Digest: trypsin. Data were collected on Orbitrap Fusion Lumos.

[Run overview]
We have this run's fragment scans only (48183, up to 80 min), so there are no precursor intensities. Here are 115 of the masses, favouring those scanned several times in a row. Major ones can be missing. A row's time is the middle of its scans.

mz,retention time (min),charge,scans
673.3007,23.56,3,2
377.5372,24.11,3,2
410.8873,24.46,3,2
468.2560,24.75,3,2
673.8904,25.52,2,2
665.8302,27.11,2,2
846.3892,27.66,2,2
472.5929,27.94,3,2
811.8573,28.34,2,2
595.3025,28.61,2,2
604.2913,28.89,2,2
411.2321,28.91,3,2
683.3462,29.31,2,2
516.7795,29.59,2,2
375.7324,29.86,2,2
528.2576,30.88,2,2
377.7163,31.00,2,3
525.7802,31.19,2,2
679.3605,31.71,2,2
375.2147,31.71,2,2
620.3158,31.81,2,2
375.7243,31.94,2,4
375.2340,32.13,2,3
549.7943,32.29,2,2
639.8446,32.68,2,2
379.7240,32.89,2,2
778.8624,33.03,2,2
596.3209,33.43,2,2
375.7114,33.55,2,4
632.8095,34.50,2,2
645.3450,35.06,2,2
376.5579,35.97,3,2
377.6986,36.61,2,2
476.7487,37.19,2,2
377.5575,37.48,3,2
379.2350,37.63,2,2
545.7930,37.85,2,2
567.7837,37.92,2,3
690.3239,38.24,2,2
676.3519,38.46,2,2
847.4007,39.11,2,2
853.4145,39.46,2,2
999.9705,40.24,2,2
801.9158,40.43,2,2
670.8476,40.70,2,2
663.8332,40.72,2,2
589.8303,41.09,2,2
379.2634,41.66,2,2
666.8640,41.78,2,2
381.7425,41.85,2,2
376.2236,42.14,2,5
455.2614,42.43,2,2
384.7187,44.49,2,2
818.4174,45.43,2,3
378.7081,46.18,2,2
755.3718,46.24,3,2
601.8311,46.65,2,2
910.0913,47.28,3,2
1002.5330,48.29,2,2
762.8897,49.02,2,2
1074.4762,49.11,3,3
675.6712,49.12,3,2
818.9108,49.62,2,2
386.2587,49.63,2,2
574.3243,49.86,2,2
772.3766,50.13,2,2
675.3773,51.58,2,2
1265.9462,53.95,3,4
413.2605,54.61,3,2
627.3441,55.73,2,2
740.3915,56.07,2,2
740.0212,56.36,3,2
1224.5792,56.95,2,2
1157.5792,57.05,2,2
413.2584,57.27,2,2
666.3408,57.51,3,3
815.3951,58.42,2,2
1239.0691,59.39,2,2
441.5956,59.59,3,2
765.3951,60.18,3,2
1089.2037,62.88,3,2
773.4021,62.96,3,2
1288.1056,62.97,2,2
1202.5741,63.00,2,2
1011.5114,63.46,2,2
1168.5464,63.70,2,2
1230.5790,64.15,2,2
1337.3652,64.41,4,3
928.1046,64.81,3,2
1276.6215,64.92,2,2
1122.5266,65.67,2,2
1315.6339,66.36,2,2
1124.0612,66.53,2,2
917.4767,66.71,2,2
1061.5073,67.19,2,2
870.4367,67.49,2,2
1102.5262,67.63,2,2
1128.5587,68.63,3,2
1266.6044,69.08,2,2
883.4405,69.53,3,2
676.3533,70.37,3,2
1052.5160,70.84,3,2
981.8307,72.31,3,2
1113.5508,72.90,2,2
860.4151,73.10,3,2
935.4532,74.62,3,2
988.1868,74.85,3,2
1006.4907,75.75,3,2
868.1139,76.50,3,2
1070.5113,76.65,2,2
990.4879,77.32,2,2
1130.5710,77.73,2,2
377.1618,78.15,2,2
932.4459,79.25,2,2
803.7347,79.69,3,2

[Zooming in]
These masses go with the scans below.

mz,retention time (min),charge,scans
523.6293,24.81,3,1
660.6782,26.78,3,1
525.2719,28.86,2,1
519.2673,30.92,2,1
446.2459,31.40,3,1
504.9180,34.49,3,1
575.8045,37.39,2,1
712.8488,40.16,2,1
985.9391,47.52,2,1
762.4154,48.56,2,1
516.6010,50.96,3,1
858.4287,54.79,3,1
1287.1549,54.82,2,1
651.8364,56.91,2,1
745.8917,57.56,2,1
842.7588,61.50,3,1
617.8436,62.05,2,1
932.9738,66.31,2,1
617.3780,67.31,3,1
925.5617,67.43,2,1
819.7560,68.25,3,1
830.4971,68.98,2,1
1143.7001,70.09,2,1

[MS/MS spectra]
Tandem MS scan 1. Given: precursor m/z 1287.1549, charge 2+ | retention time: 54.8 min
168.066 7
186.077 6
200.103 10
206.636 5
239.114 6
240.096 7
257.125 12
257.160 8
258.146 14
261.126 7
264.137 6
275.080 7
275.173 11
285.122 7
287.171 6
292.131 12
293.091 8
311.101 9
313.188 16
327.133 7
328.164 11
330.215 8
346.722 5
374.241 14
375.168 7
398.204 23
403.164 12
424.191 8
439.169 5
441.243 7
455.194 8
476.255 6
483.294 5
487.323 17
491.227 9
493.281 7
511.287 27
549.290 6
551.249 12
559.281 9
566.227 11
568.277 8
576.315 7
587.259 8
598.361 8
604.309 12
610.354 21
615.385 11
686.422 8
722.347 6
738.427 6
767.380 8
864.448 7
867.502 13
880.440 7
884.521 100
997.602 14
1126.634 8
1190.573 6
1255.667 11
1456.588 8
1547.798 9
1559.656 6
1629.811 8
Proposed sequence: IAQQYYLM(ox)YQEEIPTAQLVQK (0.99)
Annotation:
168.066 7 none
186.077 6 none
200.103 10 int AQ
206.636 5 none
239.114 6 none
240.096 7 none
257.125 12 int QQ
257.160 8 y2-H2O+
258.146 14 y2-NH3+
261.126 7 int LM(ox)
264.137 6 int QY-CO
275.080 7 none
275.173 11 y2+
285.122 7 none
287.171 6 none
292.131 12 int QY
293.091 8 none
311.101 9 none
313.188 16 b3+
327.133 7 int YY
328.164 11 int AQQ
330.215 8 none
346.722 5 none
374.241 14 y3+
375.168 7 none
398.204 23 int PTAQ
403.164 12 none
424.191 8 int YLM(ox)
439.169 5 none
441.243 7 b4+
455.194 8 int QYY
476.255 6 none
483.294 5 none
487.323 17 y4+
491.227 9 int AQQY
493.281 7 none
511.287 27 int PTAQL
549.290 6 none
551.249 12 none
559.281 9 none
566.227 11 none
568.277 8 int QYYL
576.315 7 a5+
587.259 8 none
598.361 8 y5-NH3+
604.309 12 b5+
610.354 21 int PTAQLV
615.385 11 y5+
686.422 8 y6+
722.347 6 none
738.427 6 none
767.380 8 b6+
864.448 7 none
867.502 13 y8-NH3+
880.440 7 b7+
884.521 100 y8+
997.602 14 y9+
1126.634 8 y10+
1190.573 6 b9+
1255.667 11 y11+
1456.588 8 none
1547.798 9 none
1559.656 6 b12-NH3+
1629.811 8 none

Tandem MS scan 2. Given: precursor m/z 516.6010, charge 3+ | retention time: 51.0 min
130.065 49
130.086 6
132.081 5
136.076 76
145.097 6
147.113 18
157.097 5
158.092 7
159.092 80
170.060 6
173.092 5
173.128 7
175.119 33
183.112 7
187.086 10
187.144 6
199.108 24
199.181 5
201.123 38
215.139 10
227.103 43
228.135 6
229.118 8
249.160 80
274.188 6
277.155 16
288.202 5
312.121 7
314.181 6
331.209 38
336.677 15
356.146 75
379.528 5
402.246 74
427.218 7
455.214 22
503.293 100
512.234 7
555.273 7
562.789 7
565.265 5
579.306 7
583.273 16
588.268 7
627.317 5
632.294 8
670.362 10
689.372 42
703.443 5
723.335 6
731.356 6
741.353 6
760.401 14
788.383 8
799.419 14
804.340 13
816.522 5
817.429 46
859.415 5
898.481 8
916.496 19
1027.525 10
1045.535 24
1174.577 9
Proposed sequence: YLPEEVGAWTAGVR (0.99)
Annotation:
130.065 49 none
130.086 6 none
132.081 5 none
136.076 76 Y immonium
145.097 6 int TA-CO
147.113 18 none
157.097 5 int VG
158.092 7 y1-NH3+
159.092 80 W immonium
170.060 6 none
173.092 5 int TA
173.128 7 none
175.119 33 y1+
183.112 7 none
187.086 10 none
187.144 6 none
199.108 24 int PE-CO
199.181 5 none
201.123 38 int EV-CO
215.139 10 none
227.103 43 int PE
228.135 6 int VGA
229.118 8 int EV
249.160 80 a2+
274.188 6 y2+
277.155 16 b2+
288.202 5 none
312.121 7 none
314.181 6 y3-NH3+
331.209 38 y3+
336.677 15 y6-NH3++
356.146 75 int PEE
379.528 5 none
402.246 74 y4+
427.218 7 none
455.214 22 int PEEV
503.293 100 y5+
512.234 7 int PEEVG
555.273 7 none
562.789 7 none
565.265 5 none
579.306 7 none
583.273 16 int PEEVGA
588.268 7 none
627.317 5 y12-H2O++
632.294 8 b5+
670.362 10 none
689.372 42 y6+
703.443 5 none
723.335 6 none
731.356 6 b6+
741.353 6 none
760.401 14 y7+
788.383 8 b7+
799.419 14 y8-H2O+
804.340 13 none
816.522 5 none
817.429 46 y8+
859.415 5 b8+
898.481 8 y9-H2O+
916.496 19 y9+
1027.525 10 y10-H2O+
1045.535 24 y10+
1174.577 9 y11+

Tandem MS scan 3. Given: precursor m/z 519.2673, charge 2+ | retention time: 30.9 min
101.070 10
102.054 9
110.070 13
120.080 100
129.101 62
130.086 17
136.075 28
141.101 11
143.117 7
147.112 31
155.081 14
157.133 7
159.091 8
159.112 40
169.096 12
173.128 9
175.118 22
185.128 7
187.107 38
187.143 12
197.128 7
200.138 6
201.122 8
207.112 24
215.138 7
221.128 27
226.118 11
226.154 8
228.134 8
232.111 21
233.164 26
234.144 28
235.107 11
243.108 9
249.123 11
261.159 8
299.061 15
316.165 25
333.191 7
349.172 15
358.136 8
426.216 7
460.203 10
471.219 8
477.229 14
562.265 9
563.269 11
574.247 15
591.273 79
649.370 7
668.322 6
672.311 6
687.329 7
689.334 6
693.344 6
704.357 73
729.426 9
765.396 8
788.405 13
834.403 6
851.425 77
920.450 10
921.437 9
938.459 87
Proposed sequence: TFQVDIEGK at M+1 (0.45)
Annotation:
101.070 10 Q immonium
102.054 9 E immonium
110.070 13 none
120.080 100 F immonium
129.101 62 y1-H2O+
130.086 17 y1-NH3+
136.075 28 none
141.101 11 none
143.117 7 none
147.112 31 y1+
155.081 14 none
157.133 7 none
159.091 8 none
159.112 40 none
169.096 12 none
173.128 9 none
175.118 22 none
185.128 7 none
187.107 38 y2-NH3+
187.143 12 none
197.128 7 none
200.138 6 none
201.122 8 none
207.112 24 none
215.138 7 none
221.128 27 a2+
226.118 11 none
226.154 8 none
228.134 8 none
232.111 21 none
233.164 26 none
234.144 28 none
235.107 11 none
243.108 9 none
249.123 11 b2+
261.159 8 none
299.061 15 none
316.165 25 none
333.191 7 none
349.172 15 none
358.136 8 none
426.216 7 none
460.203 10 none
471.219 8 none
477.229 14 none
562.265 9 none
563.269 11 none
574.247 15 b5-NH3+
591.273 79 b5+
649.370 7 none
668.322 6 none
672.311 6 none
687.329 7 b6-NH3+
689.334 6 none
693.344 6 none
704.357 73 b6+
729.426 9 none
765.396 8 none
788.405 13 y7+
834.403 6 none
851.425 77 none
920.450 10 none
921.437 9 none
938.459 87 none

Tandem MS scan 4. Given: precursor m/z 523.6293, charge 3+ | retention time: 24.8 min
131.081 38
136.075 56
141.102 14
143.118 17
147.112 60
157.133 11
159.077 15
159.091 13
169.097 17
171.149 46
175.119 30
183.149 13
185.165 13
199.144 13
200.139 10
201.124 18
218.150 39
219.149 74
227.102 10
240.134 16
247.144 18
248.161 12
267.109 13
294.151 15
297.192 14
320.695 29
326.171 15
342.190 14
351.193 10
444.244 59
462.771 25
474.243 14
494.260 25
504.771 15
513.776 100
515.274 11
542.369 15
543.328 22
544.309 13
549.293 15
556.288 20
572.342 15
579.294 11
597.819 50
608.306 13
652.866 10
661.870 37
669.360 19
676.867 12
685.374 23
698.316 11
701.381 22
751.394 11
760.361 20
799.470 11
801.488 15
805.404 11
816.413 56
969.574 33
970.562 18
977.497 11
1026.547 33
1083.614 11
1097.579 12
Proposed sequence: FVKPAPIDEKPEAK (0.99)
Annotation:
131.081 38 none
136.075 56 none
141.102 14 int PA-CO
143.118 17 none
147.112 60 y1+
157.133 11 none
159.077 15 none
159.091 13 none
169.097 17 int PA
171.149 46 none
175.119 30 none
183.149 13 none
185.165 13 none
199.144 13 none
200.139 10 y2-H2O+
201.124 18 y2-NH3+
218.150 39 y2+
219.149 74 a2+
227.102 10 int PE
240.134 16 none
247.144 18 b2+
248.161 12 none
267.109 13 none
294.151 15 none
297.192 14 int KPA
320.695 29 b6++
326.171 15 int PID
342.190 14 y6-H2O++
351.193 10 y6++
444.244 59 y4+
462.771 25 none
474.243 14 none
494.260 25 int PAPID
504.771 15 y9-H2O++
513.776 100 y9++
515.274 11 none
542.369 15 none
543.328 22 b5+
544.309 13 none
549.293 15 y10++
556.288 20 none
572.342 15 y5+
579.294 11 none
597.819 50 y11++
608.306 13 none
652.866 10 y12-H2O++
661.870 37 y12++
669.360 19 none
676.867 12 none
685.374 23 none
698.316 11 none
701.381 22 y6+
751.394 11 none
760.361 20 none
799.470 11 none
801.488 15 none
805.404 11 none
816.413 56 y7+
969.574 33 none
970.562 18 none
977.497 11 none
1026.547 33 y9+
1083.614 11 none
1097.579 12 y10+

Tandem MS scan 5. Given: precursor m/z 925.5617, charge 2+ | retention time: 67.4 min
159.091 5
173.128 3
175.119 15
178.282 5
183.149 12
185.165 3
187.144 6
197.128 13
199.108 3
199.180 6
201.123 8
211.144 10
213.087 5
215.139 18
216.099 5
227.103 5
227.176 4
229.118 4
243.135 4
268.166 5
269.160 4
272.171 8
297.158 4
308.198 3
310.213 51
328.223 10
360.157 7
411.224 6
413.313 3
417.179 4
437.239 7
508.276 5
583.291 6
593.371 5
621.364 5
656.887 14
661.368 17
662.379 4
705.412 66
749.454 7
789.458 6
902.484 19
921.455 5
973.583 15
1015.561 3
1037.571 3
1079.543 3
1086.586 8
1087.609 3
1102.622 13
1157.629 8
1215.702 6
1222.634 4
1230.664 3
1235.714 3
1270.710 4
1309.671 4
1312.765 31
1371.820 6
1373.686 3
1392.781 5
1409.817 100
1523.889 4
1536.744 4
Proposed sequence: LTILPPIEALKPLFER (0.99)
Annotation:
159.091 5 none
173.128 3 none
175.119 15 y1+
178.282 5 none
183.149 12 int LP-CO
185.165 3 none
187.144 6 a2+
197.128 13 b2-H2O+
199.108 3 none
199.180 6 int IL-CO
201.123 8 none
211.144 10 int LP
213.087 5 none
215.139 18 b2+
216.099 5 none
227.103 5 none
227.176 4 int IL
229.118 4 none
243.135 4 int IE
268.166 5 none
269.160 4 none
272.171 8 none
297.158 4 none
308.198 3 int LPP
310.213 51 b3-H2O+
328.223 10 b3+
360.157 7 none
411.224 6 int PIEA
413.313 3 none
417.179 4 none
437.239 7 int PPIE
508.276 5 int PPIEA
583.291 6 none
593.371 5 none
621.364 5 int PPIEAL
656.887 14 y11++
661.368 17 y5+
662.379 4 none
705.412 66 y12++
749.454 7 none
789.458 6 y6+
902.484 19 none
921.455 5 none
973.583 15 y8+
1015.561 3 none
1037.571 3 none
1079.543 3 none
1086.586 8 none
1087.609 3 none
1102.622 13 y9+
1157.629 8 none
1215.702 6 y10+
1222.634 4 none
1230.664 3 none
1235.714 3 none
1270.710 4 none
1309.671 4 none
1312.765 31 y11+
1371.820 6 none
1373.686 3 none
1392.781 5 y12-NH3+
1409.817 100 y12+
1523.889 4 none
1536.744 4 none

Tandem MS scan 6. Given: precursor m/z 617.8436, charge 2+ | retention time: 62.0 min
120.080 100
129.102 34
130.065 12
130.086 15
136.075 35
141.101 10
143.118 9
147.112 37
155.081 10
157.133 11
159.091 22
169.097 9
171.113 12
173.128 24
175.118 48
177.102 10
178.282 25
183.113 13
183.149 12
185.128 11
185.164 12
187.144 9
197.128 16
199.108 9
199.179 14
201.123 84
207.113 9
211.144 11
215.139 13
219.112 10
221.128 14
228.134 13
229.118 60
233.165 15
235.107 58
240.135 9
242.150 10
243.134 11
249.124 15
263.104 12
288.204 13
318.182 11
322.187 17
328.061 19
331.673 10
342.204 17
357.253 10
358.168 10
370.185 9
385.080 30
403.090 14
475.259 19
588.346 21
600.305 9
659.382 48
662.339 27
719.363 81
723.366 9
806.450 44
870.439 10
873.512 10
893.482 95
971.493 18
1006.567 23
Proposed sequence: DLLSFAIQTAR (0.99)
Annotation:
120.080 100 F immonium
129.102 34 none
130.065 12 none
130.086 15 none
136.075 35 none
141.101 10 none
143.118 9 none
147.112 37 none
155.081 10 none
157.133 11 none
159.091 22 none
169.097 9 none
171.113 12 none
173.128 24 none
175.118 48 y1+
177.102 10 none
178.282 25 none
183.113 13 none
183.149 12 none
185.128 11 none
185.164 12 none
187.144 9 none
197.128 16 none
199.108 9 none
199.179 14 none
201.123 84 a2+
207.113 9 none
211.144 11 none
215.139 13 none
219.112 10 none
221.128 14 none
228.134 13 none
229.118 60 b2+
233.165 15 none
235.107 58 none
240.135 9 none
242.150 10 none
243.134 11 none
249.124 15 none
263.104 12 none
288.204 13 none
318.182 11 none
322.187 17 none
328.061 19 none
331.673 10 none
342.204 17 b3+
357.253 10 none
358.168 10 none
370.185 9 none
385.080 30 none
403.090 14 none
475.259 19 y4+
588.346 21 y5+
600.305 9 none
659.382 48 y6+
662.339 27 none
719.363 81 none
723.366 9 none
806.450 44 y7+
870.439 10 none
873.512 10 none
893.482 95 y8+
971.493 18 none
1006.567 23 y9+

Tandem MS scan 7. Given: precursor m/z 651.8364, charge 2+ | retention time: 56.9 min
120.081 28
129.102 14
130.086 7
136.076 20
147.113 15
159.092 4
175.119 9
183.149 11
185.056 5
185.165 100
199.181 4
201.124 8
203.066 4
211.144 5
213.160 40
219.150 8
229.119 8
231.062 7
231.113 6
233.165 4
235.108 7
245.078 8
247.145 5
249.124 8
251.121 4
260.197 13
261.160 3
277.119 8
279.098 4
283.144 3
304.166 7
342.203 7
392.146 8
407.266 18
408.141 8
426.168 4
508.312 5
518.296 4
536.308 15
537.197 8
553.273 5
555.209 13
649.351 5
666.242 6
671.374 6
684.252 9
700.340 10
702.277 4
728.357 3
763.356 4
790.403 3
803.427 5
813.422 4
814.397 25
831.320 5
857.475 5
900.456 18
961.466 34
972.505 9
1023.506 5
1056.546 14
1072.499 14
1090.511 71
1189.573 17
Proposed sequence: IVEFYDEFLK (0.99)
Annotation:
120.081 28 F immonium
129.102 14 y1-H2O+
130.086 7 y1-NH3+
136.076 20 Y immonium
147.113 15 y1+
159.092 4 none
175.119 9 none
183.149 11 none
185.056 5 none
185.165 100 a2+
199.181 4 none
201.124 8 int VE-CO
203.066 4 none
211.144 5 none
213.160 40 b2+
219.150 8 none
229.119 8 int VE
231.062 7 none
231.113 6 none
233.165 4 int FL-CO
235.108 7 none
245.078 8 int DE
247.145 5 none
249.124 8 int EF-CO
251.121 4 none
260.197 13 y2+
261.160 3 int FL
277.119 8 int EF
279.098 4 int YD
283.144 3 none
304.166 7 none
342.203 7 b3+
392.146 8 int DEF
407.266 18 y3+
408.141 8 int YDE
426.168 4 int FYD
508.312 5 none
518.296 4 y4-H2O+
536.308 15 y4+
537.197 8 none
553.273 5 none
555.209 13 int EFYD
649.351 5 none
666.242 6 none
671.374 6 none
684.252 9 none
700.340 10 none
702.277 4 none
728.357 3 none
763.356 4 none
790.403 3 none
803.427 5 none
813.422 4 none
814.397 25 y6+
831.320 5 none
857.475 5 none
900.456 18 none
961.466 34 y7+
972.505 9 none
1023.506 5 none
1056.546 14 none
1072.499 14 y8-H2O+
1090.511 71 y8+
1189.573 17 y9+

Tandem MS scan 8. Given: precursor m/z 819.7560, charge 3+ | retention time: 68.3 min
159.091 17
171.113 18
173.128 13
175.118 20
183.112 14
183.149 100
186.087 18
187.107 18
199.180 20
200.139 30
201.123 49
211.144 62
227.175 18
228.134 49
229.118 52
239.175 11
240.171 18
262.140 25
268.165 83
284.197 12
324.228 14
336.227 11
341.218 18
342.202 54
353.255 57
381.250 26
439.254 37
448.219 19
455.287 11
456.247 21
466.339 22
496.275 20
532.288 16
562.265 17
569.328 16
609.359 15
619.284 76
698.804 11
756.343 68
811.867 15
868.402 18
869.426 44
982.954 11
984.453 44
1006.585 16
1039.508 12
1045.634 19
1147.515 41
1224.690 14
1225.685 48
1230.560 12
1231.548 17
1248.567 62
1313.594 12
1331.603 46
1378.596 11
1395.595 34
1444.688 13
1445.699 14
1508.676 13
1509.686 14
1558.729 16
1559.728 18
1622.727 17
Proposed sequence: LGPLLDILNLM(ox)TYDLHGNWDK (0.99)
Annotation:
159.091 17 W immonium
171.113 18 b2+
173.128 13 none
175.118 20 none
183.112 14 none
183.149 100 int PL-CO
186.087 18 none
187.107 18 none
199.180 20 int LL-CO
200.139 30 int LN-CO
201.123 49 int LD-CO
211.144 62 int PL
227.175 18 int LL
228.134 49 int LN
229.118 52 int LD
239.175 11 none
240.171 18 a3+
262.140 25 y2+
268.165 83 b3+
284.197 12 none
324.228 14 int PLL
336.227 11 none
341.218 18 int ILN
342.202 54 int LLD
353.255 57 a4+
381.250 26 b4+
439.254 37 int PLLD
448.219 19 y3+
455.287 11 int LLDI
456.247 21 int DILN
466.339 22 none
496.275 20 none
532.288 16 none
562.265 17 y4+
569.328 16 none
609.359 15 b6+
619.284 76 y5+
698.804 11 none
756.343 68 y6+
811.867 15 y13++
868.402 18 y14++
869.426 44 y7+
982.954 11 none
984.453 44 y8+
1006.585 16 none
1039.508 12 none
1045.634 19 b10-NH3+
1147.515 41 y9+
1224.690 14 none
1225.685 48 none
1230.560 12 y10-H2O+
1231.548 17 y10-NH3+
1248.567 62 y10+
1313.594 12 none
1331.603 46 y11-CH4SO+
1378.596 11 none
1395.595 34 y11+
1444.688 13 y12-CH4SO+
1445.699 14 y12-CH4SO+ M+1
1508.676 13 y12+
1509.686 14 y12+ M+1
1558.729 16 y13-CH4SO+
1559.728 18 y13-CH4SO+ M+1
1622.727 17 y13+

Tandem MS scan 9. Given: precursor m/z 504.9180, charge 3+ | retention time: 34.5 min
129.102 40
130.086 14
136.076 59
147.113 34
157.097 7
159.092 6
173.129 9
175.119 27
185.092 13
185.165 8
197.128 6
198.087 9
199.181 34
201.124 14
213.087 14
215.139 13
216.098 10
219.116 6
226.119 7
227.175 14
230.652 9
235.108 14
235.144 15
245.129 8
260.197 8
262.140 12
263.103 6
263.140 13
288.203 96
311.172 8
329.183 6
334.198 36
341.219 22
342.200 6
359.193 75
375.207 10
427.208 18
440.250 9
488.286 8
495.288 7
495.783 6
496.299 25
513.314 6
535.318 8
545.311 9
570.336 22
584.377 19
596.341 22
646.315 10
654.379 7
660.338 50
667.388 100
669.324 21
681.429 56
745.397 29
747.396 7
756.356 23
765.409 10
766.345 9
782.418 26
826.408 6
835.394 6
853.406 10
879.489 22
Proposed sequence: KM(ox)VIGDPSYFPDK (0.99)
Annotation:
129.102 40 y1-H2O+
130.086 14 y1-NH3+
136.076 59 Y immonium
147.113 34 y1+
157.097 7 none
159.092 6 none
173.129 9 none
175.119 27 none
185.092 13 none
185.165 8 none
197.128 6 none
198.087 9 none
199.181 34 none
201.124 14 none
213.087 14 none
215.139 13 none
216.098 10 none
219.116 6 none
226.119 7 none
227.175 14 none
230.652 9 none
235.108 14 none
235.144 15 none
245.129 8 none
260.197 8 none
262.140 12 y2+
263.103 6 none
263.140 13 none
288.203 96 none
311.172 8 none
329.183 6 none
334.198 36 none
341.219 22 none
342.200 6 none
359.193 75 y3+
375.207 10 b3+
427.208 18 y7++
440.250 9 none
488.286 8 b4+
495.288 7 none
495.783 6 none
496.299 25 none
513.314 6 none
535.318 8 none
545.311 9 b5+
570.336 22 none
584.377 19 none
596.341 22 b6-CH4SO+
646.315 10 none
654.379 7 none
660.338 50 b6+
667.388 100 none
669.324 21 y5+
681.429 56 none
745.397 29 none
747.396 7 none
756.356 23 y6+
765.409 10 none
766.345 9 none
782.418 26 none
826.408 6 b8-H2O+
835.394 6 y7-H2O+
853.406 10 y7+
879.489 22 none

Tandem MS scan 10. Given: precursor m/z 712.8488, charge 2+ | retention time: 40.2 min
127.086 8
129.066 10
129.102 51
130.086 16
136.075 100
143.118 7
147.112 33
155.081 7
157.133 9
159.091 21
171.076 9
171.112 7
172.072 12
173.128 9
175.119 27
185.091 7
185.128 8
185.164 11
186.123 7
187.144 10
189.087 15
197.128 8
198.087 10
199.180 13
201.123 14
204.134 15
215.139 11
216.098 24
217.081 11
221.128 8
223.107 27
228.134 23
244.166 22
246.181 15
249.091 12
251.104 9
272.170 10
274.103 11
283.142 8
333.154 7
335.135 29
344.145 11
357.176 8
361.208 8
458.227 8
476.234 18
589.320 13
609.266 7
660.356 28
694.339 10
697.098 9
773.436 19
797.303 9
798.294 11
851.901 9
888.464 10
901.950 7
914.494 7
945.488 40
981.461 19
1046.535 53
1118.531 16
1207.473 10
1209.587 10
Proposed sequence: GASYTGDIAIDDVK (0.99)
Annotation:
127.086 8 none
129.066 10 b2+
129.102 51 y1-H2O+
130.086 16 y1-NH3+
136.075 100 Y immonium
143.118 7 none
147.112 33 y1+
155.081 7 none
157.133 9 int IA-CO
159.091 21 none
171.076 9 none
171.112 7 none
172.072 12 none
173.128 9 none
175.119 27 none
185.091 7 none
185.128 8 int IA
185.164 11 none
186.123 7 none
187.144 10 none
189.087 15 none
197.128 8 none
198.087 10 b3-H2O+
199.180 13 none
201.123 14 none
204.134 15 none
215.139 11 none
216.098 24 b3+
217.081 11 none
221.128 8 none
223.107 27 int SY-CO
228.134 23 none
244.166 22 none
246.181 15 y2+
249.091 12 none
251.104 9 int SY
272.170 10 none
274.103 11 int TGD
283.142 8 none
333.154 7 none
335.135 29 none
344.145 11 int IDD
357.176 8 int GDIA
361.208 8 y3+
458.227 8 y4-H2O+
476.234 18 y4+
589.320 13 y5+
609.266 7 none
660.356 28 y6+
694.339 10 none
697.098 9 none
773.436 19 y7+
797.303 9 none
798.294 11 none
851.901 9 none
888.464 10 y8+
901.950 7 none
914.494 7 none
945.488 40 y9+
981.461 19 none
1046.535 53 y10+
1118.531 16 none
1207.473 10 none
1209.587 10 y11+

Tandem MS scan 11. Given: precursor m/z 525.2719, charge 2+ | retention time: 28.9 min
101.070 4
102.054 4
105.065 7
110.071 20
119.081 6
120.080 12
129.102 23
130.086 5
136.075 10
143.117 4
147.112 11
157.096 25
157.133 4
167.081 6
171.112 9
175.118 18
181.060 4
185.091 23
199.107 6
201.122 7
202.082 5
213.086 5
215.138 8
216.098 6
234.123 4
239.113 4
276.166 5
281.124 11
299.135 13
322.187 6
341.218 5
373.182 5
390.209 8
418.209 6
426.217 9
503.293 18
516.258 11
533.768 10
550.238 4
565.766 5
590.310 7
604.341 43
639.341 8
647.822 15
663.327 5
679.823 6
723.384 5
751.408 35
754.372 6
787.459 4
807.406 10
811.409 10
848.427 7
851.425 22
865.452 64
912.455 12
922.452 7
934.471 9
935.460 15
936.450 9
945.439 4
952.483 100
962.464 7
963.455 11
Proposed sequence: PSNFTINTR (0.99)
Annotation:
101.070 4 none
102.054 4 none
105.065 7 none
110.071 20 none
119.081 6 none
120.080 12 F immonium
129.102 23 none
130.086 5 none
136.075 10 none
143.117 4 none
147.112 11 none
157.096 25 a2+
157.133 4 none
167.081 6 b2-H2O+
171.112 9 none
175.118 18 y1+
181.060 4 none
185.091 23 b2+
199.107 6 none
201.122 7 none
202.082 5 int SN
213.086 5 none
215.138 8 int TI
216.098 6 int NT
234.123 4 none
239.113 4 none
276.166 5 y2+
281.124 11 b3-H2O+
299.135 13 b3+
322.187 6 none
341.218 5 none
373.182 5 y3-NH3+
390.209 8 y3+
418.209 6 none
426.217 9 none
503.293 18 y4+
516.258 11 none
533.768 10 none
550.238 4 none
565.766 5 none
590.310 7 none
604.341 43 y5+
639.341 8 none
647.822 15 none
663.327 5 none
679.823 6 none
723.384 5 none
751.408 35 y6+
754.372 6 none
787.459 4 none
807.406 10 none
811.409 10 none
848.427 7 y7-NH3+
851.425 22 none
865.452 64 y7+
912.455 12 none
922.452 7 none
934.471 9 y8-H2O+
935.460 15 y8-NH3+
936.450 9 none
945.439 4 none
952.483 100 y8+
962.464 7 none
963.455 11 none

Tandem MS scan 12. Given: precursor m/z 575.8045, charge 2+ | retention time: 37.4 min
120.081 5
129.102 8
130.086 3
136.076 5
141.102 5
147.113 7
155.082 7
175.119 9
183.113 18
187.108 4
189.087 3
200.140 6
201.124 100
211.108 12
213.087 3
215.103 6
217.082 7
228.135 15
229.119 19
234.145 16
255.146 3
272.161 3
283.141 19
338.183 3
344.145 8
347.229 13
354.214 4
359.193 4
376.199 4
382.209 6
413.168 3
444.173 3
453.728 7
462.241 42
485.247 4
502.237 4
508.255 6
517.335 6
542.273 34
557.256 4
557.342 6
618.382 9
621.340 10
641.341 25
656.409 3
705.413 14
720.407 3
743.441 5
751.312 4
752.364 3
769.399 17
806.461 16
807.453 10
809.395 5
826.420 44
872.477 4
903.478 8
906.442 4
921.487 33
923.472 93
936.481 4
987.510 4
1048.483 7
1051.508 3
Proposed sequence: LNPGQVGFYR (0.99)
Annotation:
120.081 5 F immonium
129.102 8 none
130.086 3 none
136.076 5 Y immonium
141.102 5 none
147.113 7 none
155.082 7 int PG
175.119 9 y1+
183.113 18 none
187.108 4 none
189.087 3 none
200.140 6 a2+
201.124 100 none
211.108 12 b2-NH3+
213.087 3 none
215.103 6 none
217.082 7 none
228.135 15 b2+
229.119 19 none
234.145 16 none
255.146 3 none
272.161 3 none
283.141 19 int PGQ
338.183 3 y2+
344.145 8 none
347.229 13 none
354.214 4 a4+
359.193 4 none
376.199 4 none
382.209 6 b4+
413.168 3 none
444.173 3 none
453.728 7 y8-NH3++
462.241 42 y8++
485.247 4 y3+
502.237 4 none
508.255 6 none
517.335 6 none
542.273 34 y4+
557.256 4 none
557.342 6 none
618.382 9 none
621.340 10 none
641.341 25 y5+
656.409 3 none
705.413 14 none
720.407 3 none
743.441 5 none
751.312 4 none
752.364 3 none
769.399 17 y6+
806.461 16 none
807.453 10 none
809.395 5 y7-NH3+
826.420 44 y7+
872.477 4 none
903.478 8 none
906.442 4 y8-NH3+
921.487 33 none
923.472 93 y8+
936.481 4 none
987.510 4 none
1048.483 7 none
1051.508 3 none

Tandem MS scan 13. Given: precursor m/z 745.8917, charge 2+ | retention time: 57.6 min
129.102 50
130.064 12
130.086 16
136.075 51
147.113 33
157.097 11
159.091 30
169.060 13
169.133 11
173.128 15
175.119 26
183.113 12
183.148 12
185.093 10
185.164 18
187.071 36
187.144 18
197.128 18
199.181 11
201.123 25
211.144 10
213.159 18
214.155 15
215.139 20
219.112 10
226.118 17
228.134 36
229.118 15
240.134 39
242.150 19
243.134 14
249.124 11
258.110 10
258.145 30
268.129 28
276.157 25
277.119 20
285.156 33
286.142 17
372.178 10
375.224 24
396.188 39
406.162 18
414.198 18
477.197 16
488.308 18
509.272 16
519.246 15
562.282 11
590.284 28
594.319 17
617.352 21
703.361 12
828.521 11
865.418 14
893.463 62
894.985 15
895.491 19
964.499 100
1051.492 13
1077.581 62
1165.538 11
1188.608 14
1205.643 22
Proposed sequence: EGVQLAFEELVEK (0.99)
Annotation:
129.102 50 y1-H2O+
130.064 12 none
130.086 16 y1-NH3+
136.075 51 none
147.113 33 y1+
157.097 11 int GV
159.091 30 none
169.060 13 b2-H2O+
169.133 11 none
173.128 15 none
175.119 26 none
183.113 12 none
183.148 12 none
185.093 10 none
185.164 18 int LV-CO
187.071 36 b2+
187.144 18 none
197.128 18 none
199.181 11 none
201.123 25 int VE-CO
211.144 10 none
213.159 18 int LV
214.155 15 int QL-CO
215.139 20 int EL-CO
219.112 10 int AF
226.118 17 none
228.134 36 int VQ
229.118 15 int VE
240.134 39 none
242.150 19 int QL
243.134 14 int EL
249.124 11 int FE-CO
258.110 10 none
258.145 30 a3+
268.129 28 b3-H2O+
276.157 25 y2+
277.119 20 int FE
285.156 33 int GVQ
286.142 17 b3+
372.178 10 int EEL
375.224 24 y3+
396.188 39 b4-H2O+
406.162 18 int FEE
414.198 18 b4+
477.197 16 int AFEE
488.308 18 y4+
509.272 16 b5-H2O+
519.246 15 int FEEL
562.282 11 none
590.284 28 none
594.319 17 y10-H2O++
617.352 21 y5+
703.361 12 none
828.521 11 none
865.418 14 none
893.463 62 y7+
894.985 15 none
895.491 19 none
964.499 100 y8+
1051.492 13 none
1077.581 62 y9+
1165.538 11 none
1188.608 14 y10-NH3+
1205.643 22 y10+

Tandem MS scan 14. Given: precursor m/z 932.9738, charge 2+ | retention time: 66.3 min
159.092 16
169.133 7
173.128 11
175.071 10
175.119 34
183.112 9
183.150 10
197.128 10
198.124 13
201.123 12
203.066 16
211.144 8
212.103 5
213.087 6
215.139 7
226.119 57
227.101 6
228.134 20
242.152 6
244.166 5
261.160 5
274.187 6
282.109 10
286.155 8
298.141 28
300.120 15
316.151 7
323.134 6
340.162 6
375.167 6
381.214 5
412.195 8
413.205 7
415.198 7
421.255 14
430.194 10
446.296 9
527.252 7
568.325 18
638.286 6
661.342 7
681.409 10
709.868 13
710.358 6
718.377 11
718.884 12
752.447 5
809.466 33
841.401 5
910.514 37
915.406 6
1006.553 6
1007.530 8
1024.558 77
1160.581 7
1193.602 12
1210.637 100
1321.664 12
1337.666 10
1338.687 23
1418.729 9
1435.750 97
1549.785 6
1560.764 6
Proposed sequence: DSLNPQWNTGALFFVR (0.99)
Annotation:
159.092 16 W immonium
169.133 7 none
173.128 11 int SL-CO
175.071 10 a2+
175.119 34 y1+
183.112 9 int SL-H2O
183.150 10 none
197.128 10 none
198.124 13 int PQ-CO
201.123 12 int SL
203.066 16 b2+
211.144 8 none
212.103 5 int NP
213.087 6 none
215.139 7 none
226.119 57 int PQ
227.101 6 none
228.134 20 int LN
242.152 6 int GAL
244.166 5 none
261.160 5 int LF
274.187 6 y2+
282.109 10 none
286.155 8 none
298.141 28 b3-H2O+
300.120 15 none
316.151 7 b3+
323.134 6 none
340.162 6 int NPQ
375.167 6 none
381.214 5 none
412.195 8 none
413.205 7 none
415.198 7 none
421.255 14 y3+
430.194 10 b4+
446.296 9 none
527.252 7 b5+
568.325 18 y4+
638.286 6 none
661.342 7 y11-NH3++
681.409 10 y5+
709.868 13 y12-NH3++
710.358 6 none
718.377 11 y12++
718.884 12 y12++ M+1
752.447 5 y6+
809.466 33 y7+
841.401 5 none
910.514 37 y8+
915.406 6 none
1006.553 6 y9-H2O+
1007.530 8 y9-NH3+
1024.558 77 y9+
1160.581 7 none
1193.602 12 y10-NH3+
1210.637 100 y10+
1321.664 12 y11-NH3+
1337.666 10 none
1338.687 23 y11+
1418.729 9 y12-NH3+
1435.750 97 y12+
1549.785 6 y13+
1560.764 6 none

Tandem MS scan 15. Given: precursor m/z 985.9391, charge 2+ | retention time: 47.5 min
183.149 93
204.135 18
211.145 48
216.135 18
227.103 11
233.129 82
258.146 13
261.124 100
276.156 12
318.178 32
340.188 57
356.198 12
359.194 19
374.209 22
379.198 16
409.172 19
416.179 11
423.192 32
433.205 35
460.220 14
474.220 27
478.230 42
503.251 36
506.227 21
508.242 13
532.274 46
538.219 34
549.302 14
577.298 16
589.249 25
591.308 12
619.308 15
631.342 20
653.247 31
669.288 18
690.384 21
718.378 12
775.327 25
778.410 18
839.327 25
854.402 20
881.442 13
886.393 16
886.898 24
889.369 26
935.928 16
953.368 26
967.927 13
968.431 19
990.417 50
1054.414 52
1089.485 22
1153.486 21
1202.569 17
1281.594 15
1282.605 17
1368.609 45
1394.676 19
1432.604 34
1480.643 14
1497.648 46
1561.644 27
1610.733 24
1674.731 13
Proposed sequence: not identified

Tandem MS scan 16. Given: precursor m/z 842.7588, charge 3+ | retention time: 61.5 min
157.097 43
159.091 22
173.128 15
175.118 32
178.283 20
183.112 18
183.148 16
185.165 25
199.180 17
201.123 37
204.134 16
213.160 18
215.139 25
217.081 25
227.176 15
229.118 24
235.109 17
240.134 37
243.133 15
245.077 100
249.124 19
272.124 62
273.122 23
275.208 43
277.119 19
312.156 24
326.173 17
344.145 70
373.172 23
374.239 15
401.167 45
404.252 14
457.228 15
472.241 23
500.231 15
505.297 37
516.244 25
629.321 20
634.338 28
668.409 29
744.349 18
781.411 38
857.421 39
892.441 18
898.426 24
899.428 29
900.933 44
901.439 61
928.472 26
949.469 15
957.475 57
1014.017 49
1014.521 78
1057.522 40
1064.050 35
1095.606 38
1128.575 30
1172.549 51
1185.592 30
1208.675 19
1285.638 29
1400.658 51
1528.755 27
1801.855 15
Proposed sequence: unknown

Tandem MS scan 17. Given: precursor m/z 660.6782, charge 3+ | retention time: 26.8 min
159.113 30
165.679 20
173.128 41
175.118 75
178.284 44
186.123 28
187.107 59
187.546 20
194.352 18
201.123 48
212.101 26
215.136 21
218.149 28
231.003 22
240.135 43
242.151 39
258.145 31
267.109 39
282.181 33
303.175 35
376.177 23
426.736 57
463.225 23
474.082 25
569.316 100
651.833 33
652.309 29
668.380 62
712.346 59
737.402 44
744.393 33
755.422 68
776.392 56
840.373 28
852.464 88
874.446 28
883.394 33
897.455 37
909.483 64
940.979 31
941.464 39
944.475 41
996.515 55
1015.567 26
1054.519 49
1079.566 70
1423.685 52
Proposed sequence: VSIEKPSDQSGPSVTGHVR (0.99)
Annotation:
159.113 30 a2+
165.679 20 none
173.128 41 int SI-CO
175.118 75 y1+
178.284 44 none
186.123 28 none
187.107 59 b2+
187.546 20 none
194.352 18 none
201.123 48 int SI
212.101 26 none
215.136 21 none
218.149 28 none
231.003 22 none
240.135 43 int EK-H2O
242.151 39 none
258.145 31 int EK
267.109 39 none
282.181 33 b3-H2O+
303.175 35 none
376.177 23 none
426.736 57 y8++
463.225 23 none
474.082 25 none
569.316 100 y5+
651.833 33 none
652.309 29 none
668.380 62 y6+
712.346 59 y14++
737.402 44 y7-H2O+
744.393 33 none
755.422 68 none
776.392 56 y15++
840.373 28 none
852.464 88 y8+
874.446 28 none
883.394 33 none
897.455 37 y17++
909.483 64 y9+
940.979 31 y18++
941.464 39 none
944.475 41 none
996.515 55 y10+
1015.567 26 none
1054.519 49 none
1079.566 70 none
1423.685 52 y14+

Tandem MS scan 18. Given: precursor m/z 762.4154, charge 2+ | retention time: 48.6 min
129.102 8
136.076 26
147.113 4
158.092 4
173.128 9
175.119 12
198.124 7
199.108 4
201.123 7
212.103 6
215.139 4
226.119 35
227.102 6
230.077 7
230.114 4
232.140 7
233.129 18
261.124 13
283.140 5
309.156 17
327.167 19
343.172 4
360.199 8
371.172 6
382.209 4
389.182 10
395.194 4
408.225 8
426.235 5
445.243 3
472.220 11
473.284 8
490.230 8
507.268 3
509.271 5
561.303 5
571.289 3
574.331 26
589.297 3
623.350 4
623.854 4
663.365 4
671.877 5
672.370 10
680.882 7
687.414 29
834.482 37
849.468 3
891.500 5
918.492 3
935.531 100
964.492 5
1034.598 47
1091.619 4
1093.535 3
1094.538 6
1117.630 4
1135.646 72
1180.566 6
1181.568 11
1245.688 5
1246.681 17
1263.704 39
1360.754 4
Proposed sequence: YPQTVTFITIQGR (0.99)
Annotation:
129.102 8 none
136.076 26 Y immonium
147.113 4 none
158.092 4 y1-NH3+
173.128 9 int TV-CO
175.119 12 y1+
198.124 7 int PQ-CO
199.108 4 none
201.123 7 int TV
212.103 6 int QT-H2O
215.139 4 int IT
226.119 35 int PQ
227.102 6 none
230.077 7 none
230.114 4 int QT
232.140 7 y2+
233.129 18 a2+
261.124 13 b2+
283.140 5 none
309.156 17 int PQT-H2O
327.167 19 int PQT
343.172 4 y3-NH3+
360.199 8 y3+
371.172 6 b3-H2O+
382.209 4 none
389.182 10 b3+
395.194 4 none
408.225 8 none
426.235 5 int PQTV
445.243 3 none
472.220 11 b4-H2O+
473.284 8 y4+
490.230 8 b4+
507.268 3 none
509.271 5 none
561.303 5 a5+
571.289 3 b5-H2O+
574.331 26 y5+
589.297 3 b5+
623.350 4 y11-H2O++
623.854 4 y11-H2O++ M+1
663.365 4 none
671.877 5 y12-H2O++
672.370 10 y12-NH3++
680.882 7 y12++
687.414 29 y6+
834.482 37 y7+
849.468 3 none
891.500 5 none
918.492 3 none
935.531 100 y8+
964.492 5 none
1034.598 47 y9+
1091.619 4 none
1093.535 3 none
1094.538 6 none
1117.630 4 y10-H2O+
1135.646 72 y10+
1180.566 6 none
1181.568 11 none
1245.688 5 y11-H2O+
1246.681 17 y11-NH3+
1263.704 39 y11+
1360.754 4 y12+

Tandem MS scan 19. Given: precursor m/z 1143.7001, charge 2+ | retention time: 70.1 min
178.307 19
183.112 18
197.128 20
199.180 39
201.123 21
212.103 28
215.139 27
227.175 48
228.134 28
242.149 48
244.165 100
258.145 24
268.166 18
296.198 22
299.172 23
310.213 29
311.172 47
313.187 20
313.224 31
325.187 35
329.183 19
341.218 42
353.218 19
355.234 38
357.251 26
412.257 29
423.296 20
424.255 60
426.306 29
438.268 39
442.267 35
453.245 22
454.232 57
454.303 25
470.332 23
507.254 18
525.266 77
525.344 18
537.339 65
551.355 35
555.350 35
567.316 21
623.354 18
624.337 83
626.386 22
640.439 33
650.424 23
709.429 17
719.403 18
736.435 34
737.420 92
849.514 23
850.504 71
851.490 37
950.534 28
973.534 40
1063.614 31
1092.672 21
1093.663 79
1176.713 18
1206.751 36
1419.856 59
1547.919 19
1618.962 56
Proposed sequence: LLAGVTIAQGGVLPN(deam)IQAVLLPK (0.70); alternatively LLAGVTIAQGGVLPNIQ(deam)AVLLPK (0.30)
These differ only in where the modification sits.
Annotation (first sequence):
178.307 19 none
183.112 18 none
197.128 20 none
199.180 39 a2+
201.123 21 none
212.103 28 none
215.139 27 none
227.175 48 b2+
228.134 28 int AGV
242.149 48 int LAG
244.165 100 y2+
258.145 24 int GVT
268.166 18 none
296.198 22 none
299.172 23 int QAV
310.213 29 int VLP
311.172 47 none
313.187 20 int IAQ
313.224 31 none
325.187 35 none
329.183 19 int AGVT
341.218 42 int LAGV
353.218 19 none
355.234 38 b4+
357.251 26 y3+
412.257 29 int IQAV
423.296 20 int VLLP
424.255 60 none
426.306 29 a5+
438.268 39 none
442.267 35 none
453.245 22 none
454.232 57 int PN(deam)IQ
454.303 25 b5+
470.332 23 y4+
507.254 18 none
525.266 77 int PN(deam)IQA
525.344 18 none
537.339 65 b6-H2O+
551.355 35 none
555.350 35 b6+
567.316 21 none
623.354 18 none
624.337 83 int PN(deam)IQAV
626.386 22 none
640.439 33 y6+
650.424 23 b7-H2O+
709.429 17 none
719.403 18 none
736.435 34 none
737.420 92 none
849.514 23 b9-H2O+
850.504 71 b9-NH3+
851.490 37 none
950.534 28 none
973.534 40 none
1063.614 31 b12-NH3+
1092.672 21 none
1093.663 79 y10+
1176.713 18 b13-NH3+
1206.751 36 y11+
1419.856 59 y14+
1547.919 19 y15+
1618.962 56 y16+

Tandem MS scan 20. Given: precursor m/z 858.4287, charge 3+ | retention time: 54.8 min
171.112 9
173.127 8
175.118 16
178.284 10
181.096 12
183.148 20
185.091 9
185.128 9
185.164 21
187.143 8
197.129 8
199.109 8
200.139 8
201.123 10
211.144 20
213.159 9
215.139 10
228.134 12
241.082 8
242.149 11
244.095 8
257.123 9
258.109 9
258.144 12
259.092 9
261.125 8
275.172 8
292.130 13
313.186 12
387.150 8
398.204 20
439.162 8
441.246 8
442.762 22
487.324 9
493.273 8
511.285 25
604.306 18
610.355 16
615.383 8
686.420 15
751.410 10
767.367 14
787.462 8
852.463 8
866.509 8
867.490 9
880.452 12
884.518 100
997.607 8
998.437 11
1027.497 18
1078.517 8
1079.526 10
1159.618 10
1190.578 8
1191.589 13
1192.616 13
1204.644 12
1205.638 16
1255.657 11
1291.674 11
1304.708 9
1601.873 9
Same neutral mass as scan 1, in a different charge state and at about the same time. Shared peaks include that scan's b6+, b7+, y2+, y4+, y5+, y6+, y8+ and y9+.
Proposed sequence: IAQQYYLM(ox)YQEEIPTAQLVQK (0.90)
Annotation:
171.112 9 none
173.127 8 none
175.118 16 none
178.284 10 none
181.096 12 none
183.148 20 none
185.091 9 none
185.128 9 b2+
185.164 21 none
187.143 8 none
197.129 8 none
199.109 8 none
200.139 8 none
201.123 10 none
211.144 20 none
213.159 9 none
215.139 10 none
228.134 12 none
241.082 8 none
242.149 11 none
244.095 8 none
257.123 9 none
258.109 9 none
258.144 12 y2-NH3+
259.092 9 none
261.125 8 none
275.172 8 y2+
292.130 13 none
313.186 12 b3+
387.150 8 int QEE
398.204 20 int PTAQ
439.162 8 int M(ox)YQ
441.246 8 b4+
442.762 22 y8++
487.324 9 y4+
493.273 8 none
511.285 25 int PTAQL
604.306 18 b5+
610.355 16 int PTAQLV
615.383 8 y5+
686.420 15 y6+
751.410 10 none
767.367 14 b6+
787.462 8 y7+
852.463 8 a7+
866.509 8 y8-H2O+
867.490 9 y8-NH3+
880.452 12 b7+
884.518 100 y8+
997.607 8 y9+
998.437 11 none
1027.497 18 b8+
1078.517 8 none
1079.526 10 none
1159.618 10 none
1190.578 8 none
1191.589 13 none
1192.616 13 none
1204.644 12 none
1205.638 16 none
1255.657 11 none
1291.674 11 none
1304.708 9 none
1601.873 9 none

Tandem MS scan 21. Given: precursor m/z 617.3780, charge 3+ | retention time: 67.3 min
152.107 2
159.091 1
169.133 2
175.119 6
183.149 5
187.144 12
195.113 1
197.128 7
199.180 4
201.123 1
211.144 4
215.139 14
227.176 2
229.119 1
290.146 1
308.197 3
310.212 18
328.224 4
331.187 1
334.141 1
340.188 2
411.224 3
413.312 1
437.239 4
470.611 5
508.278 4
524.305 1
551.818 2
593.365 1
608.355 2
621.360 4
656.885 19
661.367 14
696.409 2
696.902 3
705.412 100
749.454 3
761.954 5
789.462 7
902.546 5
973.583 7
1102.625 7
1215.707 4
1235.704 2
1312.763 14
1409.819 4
Same neutral mass as scan 5, in a different charge state and at about the same time. The peaks in common include that scan's y6+, y8+, y9+, y10+, y11+, y11++, y12+ and y12++.
Proposed sequence: LTILPPIEALKPLFER (0.99)
Annotation:
152.107 2 none
159.091 1 none
169.133 2 none
175.119 6 y1+
183.149 5 int LP-CO
187.144 12 a2+
195.113 1 int PP
197.128 7 b2-H2O+
199.180 4 int IL-CO
201.123 1 none
211.144 4 int LP
215.139 14 b2+
227.176 2 int IL
229.119 1 none
290.146 1 none
308.197 3 int LPP
310.212 18 b3-H2O+
328.224 4 b3+
331.187 1 y5++
334.141 1 none
340.188 2 int PIE
411.224 3 int PIEA
413.312 1 none
437.239 4 int PPIE
470.611 5 none
508.278 4 int PPIEA
524.305 1 int PIEAL
551.818 2 y9++
593.365 1 none
608.355 2 y10++
621.360 4 int PPIEAL
656.885 19 y11++
661.367 14 y5+
696.409 2 y12-H2O++
696.902 3 y12-NH3++
705.412 100 y12++
749.454 3 none
761.954 5 y13++
789.462 7 y6+
902.546 5 y7+
973.583 7 y8+
1102.625 7 y9+
1215.707 4 y10+
1235.704 2 none
1312.763 14 y11+
1409.819 4 y12+

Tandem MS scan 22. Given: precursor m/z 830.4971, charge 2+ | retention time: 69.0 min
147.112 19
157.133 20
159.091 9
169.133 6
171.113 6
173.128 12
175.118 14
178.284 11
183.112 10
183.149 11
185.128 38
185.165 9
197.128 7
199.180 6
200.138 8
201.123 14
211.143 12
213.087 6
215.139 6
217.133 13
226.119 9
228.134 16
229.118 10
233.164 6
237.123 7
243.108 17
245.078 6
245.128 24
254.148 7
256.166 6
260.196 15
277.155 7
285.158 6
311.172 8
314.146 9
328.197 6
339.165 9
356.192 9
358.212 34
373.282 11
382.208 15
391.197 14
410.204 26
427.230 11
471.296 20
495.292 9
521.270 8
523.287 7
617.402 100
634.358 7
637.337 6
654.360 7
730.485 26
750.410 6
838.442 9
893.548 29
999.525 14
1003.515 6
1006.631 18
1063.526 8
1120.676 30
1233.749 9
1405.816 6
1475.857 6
Proposed sequence: IAAGNLNLYLPFLLK (0.99)
Annotation:
147.112 19 y1+
157.133 20 a2+
159.091 9 none
169.133 6 none
171.113 6 none
173.128 12 none
175.118 14 none
178.284 11 none
183.112 10 none
183.149 11 int LP-CO
185.128 38 b2+
185.165 9 none
197.128 7 none
199.180 6 none
200.138 8 int NL-CO
201.123 14 none
211.143 12 int LP
213.087 6 none
215.139 6 none
217.133 13 int PF-CO
226.119 9 none
228.134 16 int NL
229.118 10 none
233.164 6 none
237.123 7 none
243.108 17 int AGN
245.078 6 none
245.128 24 int PF
254.148 7 none
256.166 6 b3+
260.196 15 y2+
277.155 7 int LY
285.158 6 int GNL
311.172 8 none
314.146 9 int AAGN
328.197 6 none
339.165 9 none
356.192 9 int AGNL
358.212 34 int LPF
373.282 11 y3+
382.208 15 none
391.197 14 int NLY
410.204 26 b5-NH3+
427.230 11 b5+
471.296 20 int LPFL
495.292 9 none
521.270 8 none
523.287 7 b6-NH3+
617.402 100 y5+
634.358 7 none
637.337 6 b7-NH3+
654.360 7 b7+
730.485 26 y6+
750.410 6 b8-NH3+
838.442 9 none
893.548 29 y7+
999.525 14 none
1003.515 6 none
1006.631 18 y8+
1063.526 8 none
1120.676 30 y9+
1233.749 9 y10+
1405.816 6 none
1475.857 6 y13+

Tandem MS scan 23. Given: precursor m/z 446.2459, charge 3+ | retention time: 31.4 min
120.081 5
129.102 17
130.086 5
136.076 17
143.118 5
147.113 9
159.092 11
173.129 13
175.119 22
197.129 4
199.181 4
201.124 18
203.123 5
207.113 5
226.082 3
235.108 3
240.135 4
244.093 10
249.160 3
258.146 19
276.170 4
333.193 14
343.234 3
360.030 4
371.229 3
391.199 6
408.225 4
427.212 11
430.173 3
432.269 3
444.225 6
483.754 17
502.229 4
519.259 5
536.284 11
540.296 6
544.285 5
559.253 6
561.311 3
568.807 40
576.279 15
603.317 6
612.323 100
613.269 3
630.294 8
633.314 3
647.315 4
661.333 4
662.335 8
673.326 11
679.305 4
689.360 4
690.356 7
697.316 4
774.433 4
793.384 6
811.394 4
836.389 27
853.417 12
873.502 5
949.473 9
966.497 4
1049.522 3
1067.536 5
Proposed sequence: ISGLIYEETRR (0.99)
Annotation:
120.081 5 none
129.102 17 none
130.086 5 none
136.076 17 Y immonium
143.118 5 none
147.113 9 none
159.092 11 none
173.129 13 a2+
175.119 22 y1+
197.129 4 none
199.181 4 none
201.124 18 b2+
203.123 5 none
207.113 5 none
226.082 3 none
235.108 3 none
240.135 4 b3-H2O+
244.093 10 none
249.160 3 none
258.146 19 b3+
276.170 4 none
333.193 14 none
343.234 3 a4+
360.030 4 none
371.229 3 b4+
391.199 6 none
408.225 4 none
427.212 11 y6++
430.173 3 none
432.269 3 y3+
444.225 6 none
483.754 17 y7++
502.229 4 none
519.259 5 none
536.284 11 none
540.296 6 y8++
544.285 5 y4-NH3+
559.253 6 none
561.311 3 y4+
568.807 40 y9++
576.279 15 none
603.317 6 y10-H2O++
612.323 100 y10++
613.269 3 none
630.294 8 none
633.314 3 none
647.315 4 none
661.333 4 none
662.335 8 none
673.326 11 y5-NH3+
679.305 4 none
689.360 4 none
690.356 7 y5+
697.316 4 none
774.433 4 none
793.384 6 none
811.394 4 none
836.389 27 y6-NH3+
853.417 12 y6+
873.502 5 none
949.473 9 y7-NH3+
966.497 4 y7+
1049.522 3 none
1067.536 5 none

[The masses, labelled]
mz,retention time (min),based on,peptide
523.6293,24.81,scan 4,FVKPAPIDEKPEAK
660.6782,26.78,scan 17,VSIEKPSDQSGPSVTGHVR
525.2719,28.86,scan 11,PSNFTINTR
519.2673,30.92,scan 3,TFQVDIEGK at M+1 (only a guess)
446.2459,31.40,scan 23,ISGLIYEETRR
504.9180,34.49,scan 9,KM(ox)VIGDPSYFPDK
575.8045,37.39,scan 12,LNPGQVGFYR
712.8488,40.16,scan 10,GASYTGDIAIDDVK
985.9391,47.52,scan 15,unknown
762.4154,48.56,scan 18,YPQTVTFITIQGR
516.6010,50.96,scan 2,YLPEEVGAWTAGVR
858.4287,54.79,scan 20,IAQQYYLM(ox)YQEEIPTAQLVQK
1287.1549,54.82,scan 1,IAQQYYLM(ox)YQEEIPTAQLVQK
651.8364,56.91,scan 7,IVEFYDEFLK
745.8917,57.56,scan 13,EGVQLAFEELVEK
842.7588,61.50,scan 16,unknown
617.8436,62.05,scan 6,DLLSFAIQTAR
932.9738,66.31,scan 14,DSLNPQWNTGALFFVR
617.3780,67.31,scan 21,LTILPPIEALKPLFER
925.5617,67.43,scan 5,LTILPPIEALKPLFER
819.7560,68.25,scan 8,LGPLLDILNLM(ox)TYDLHGNWDK
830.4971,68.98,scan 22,IAAGNLNLYLPFLLK
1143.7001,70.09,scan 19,LLAGVTIAQGGVLPN(deam)IQAVLLPK (site uncertain)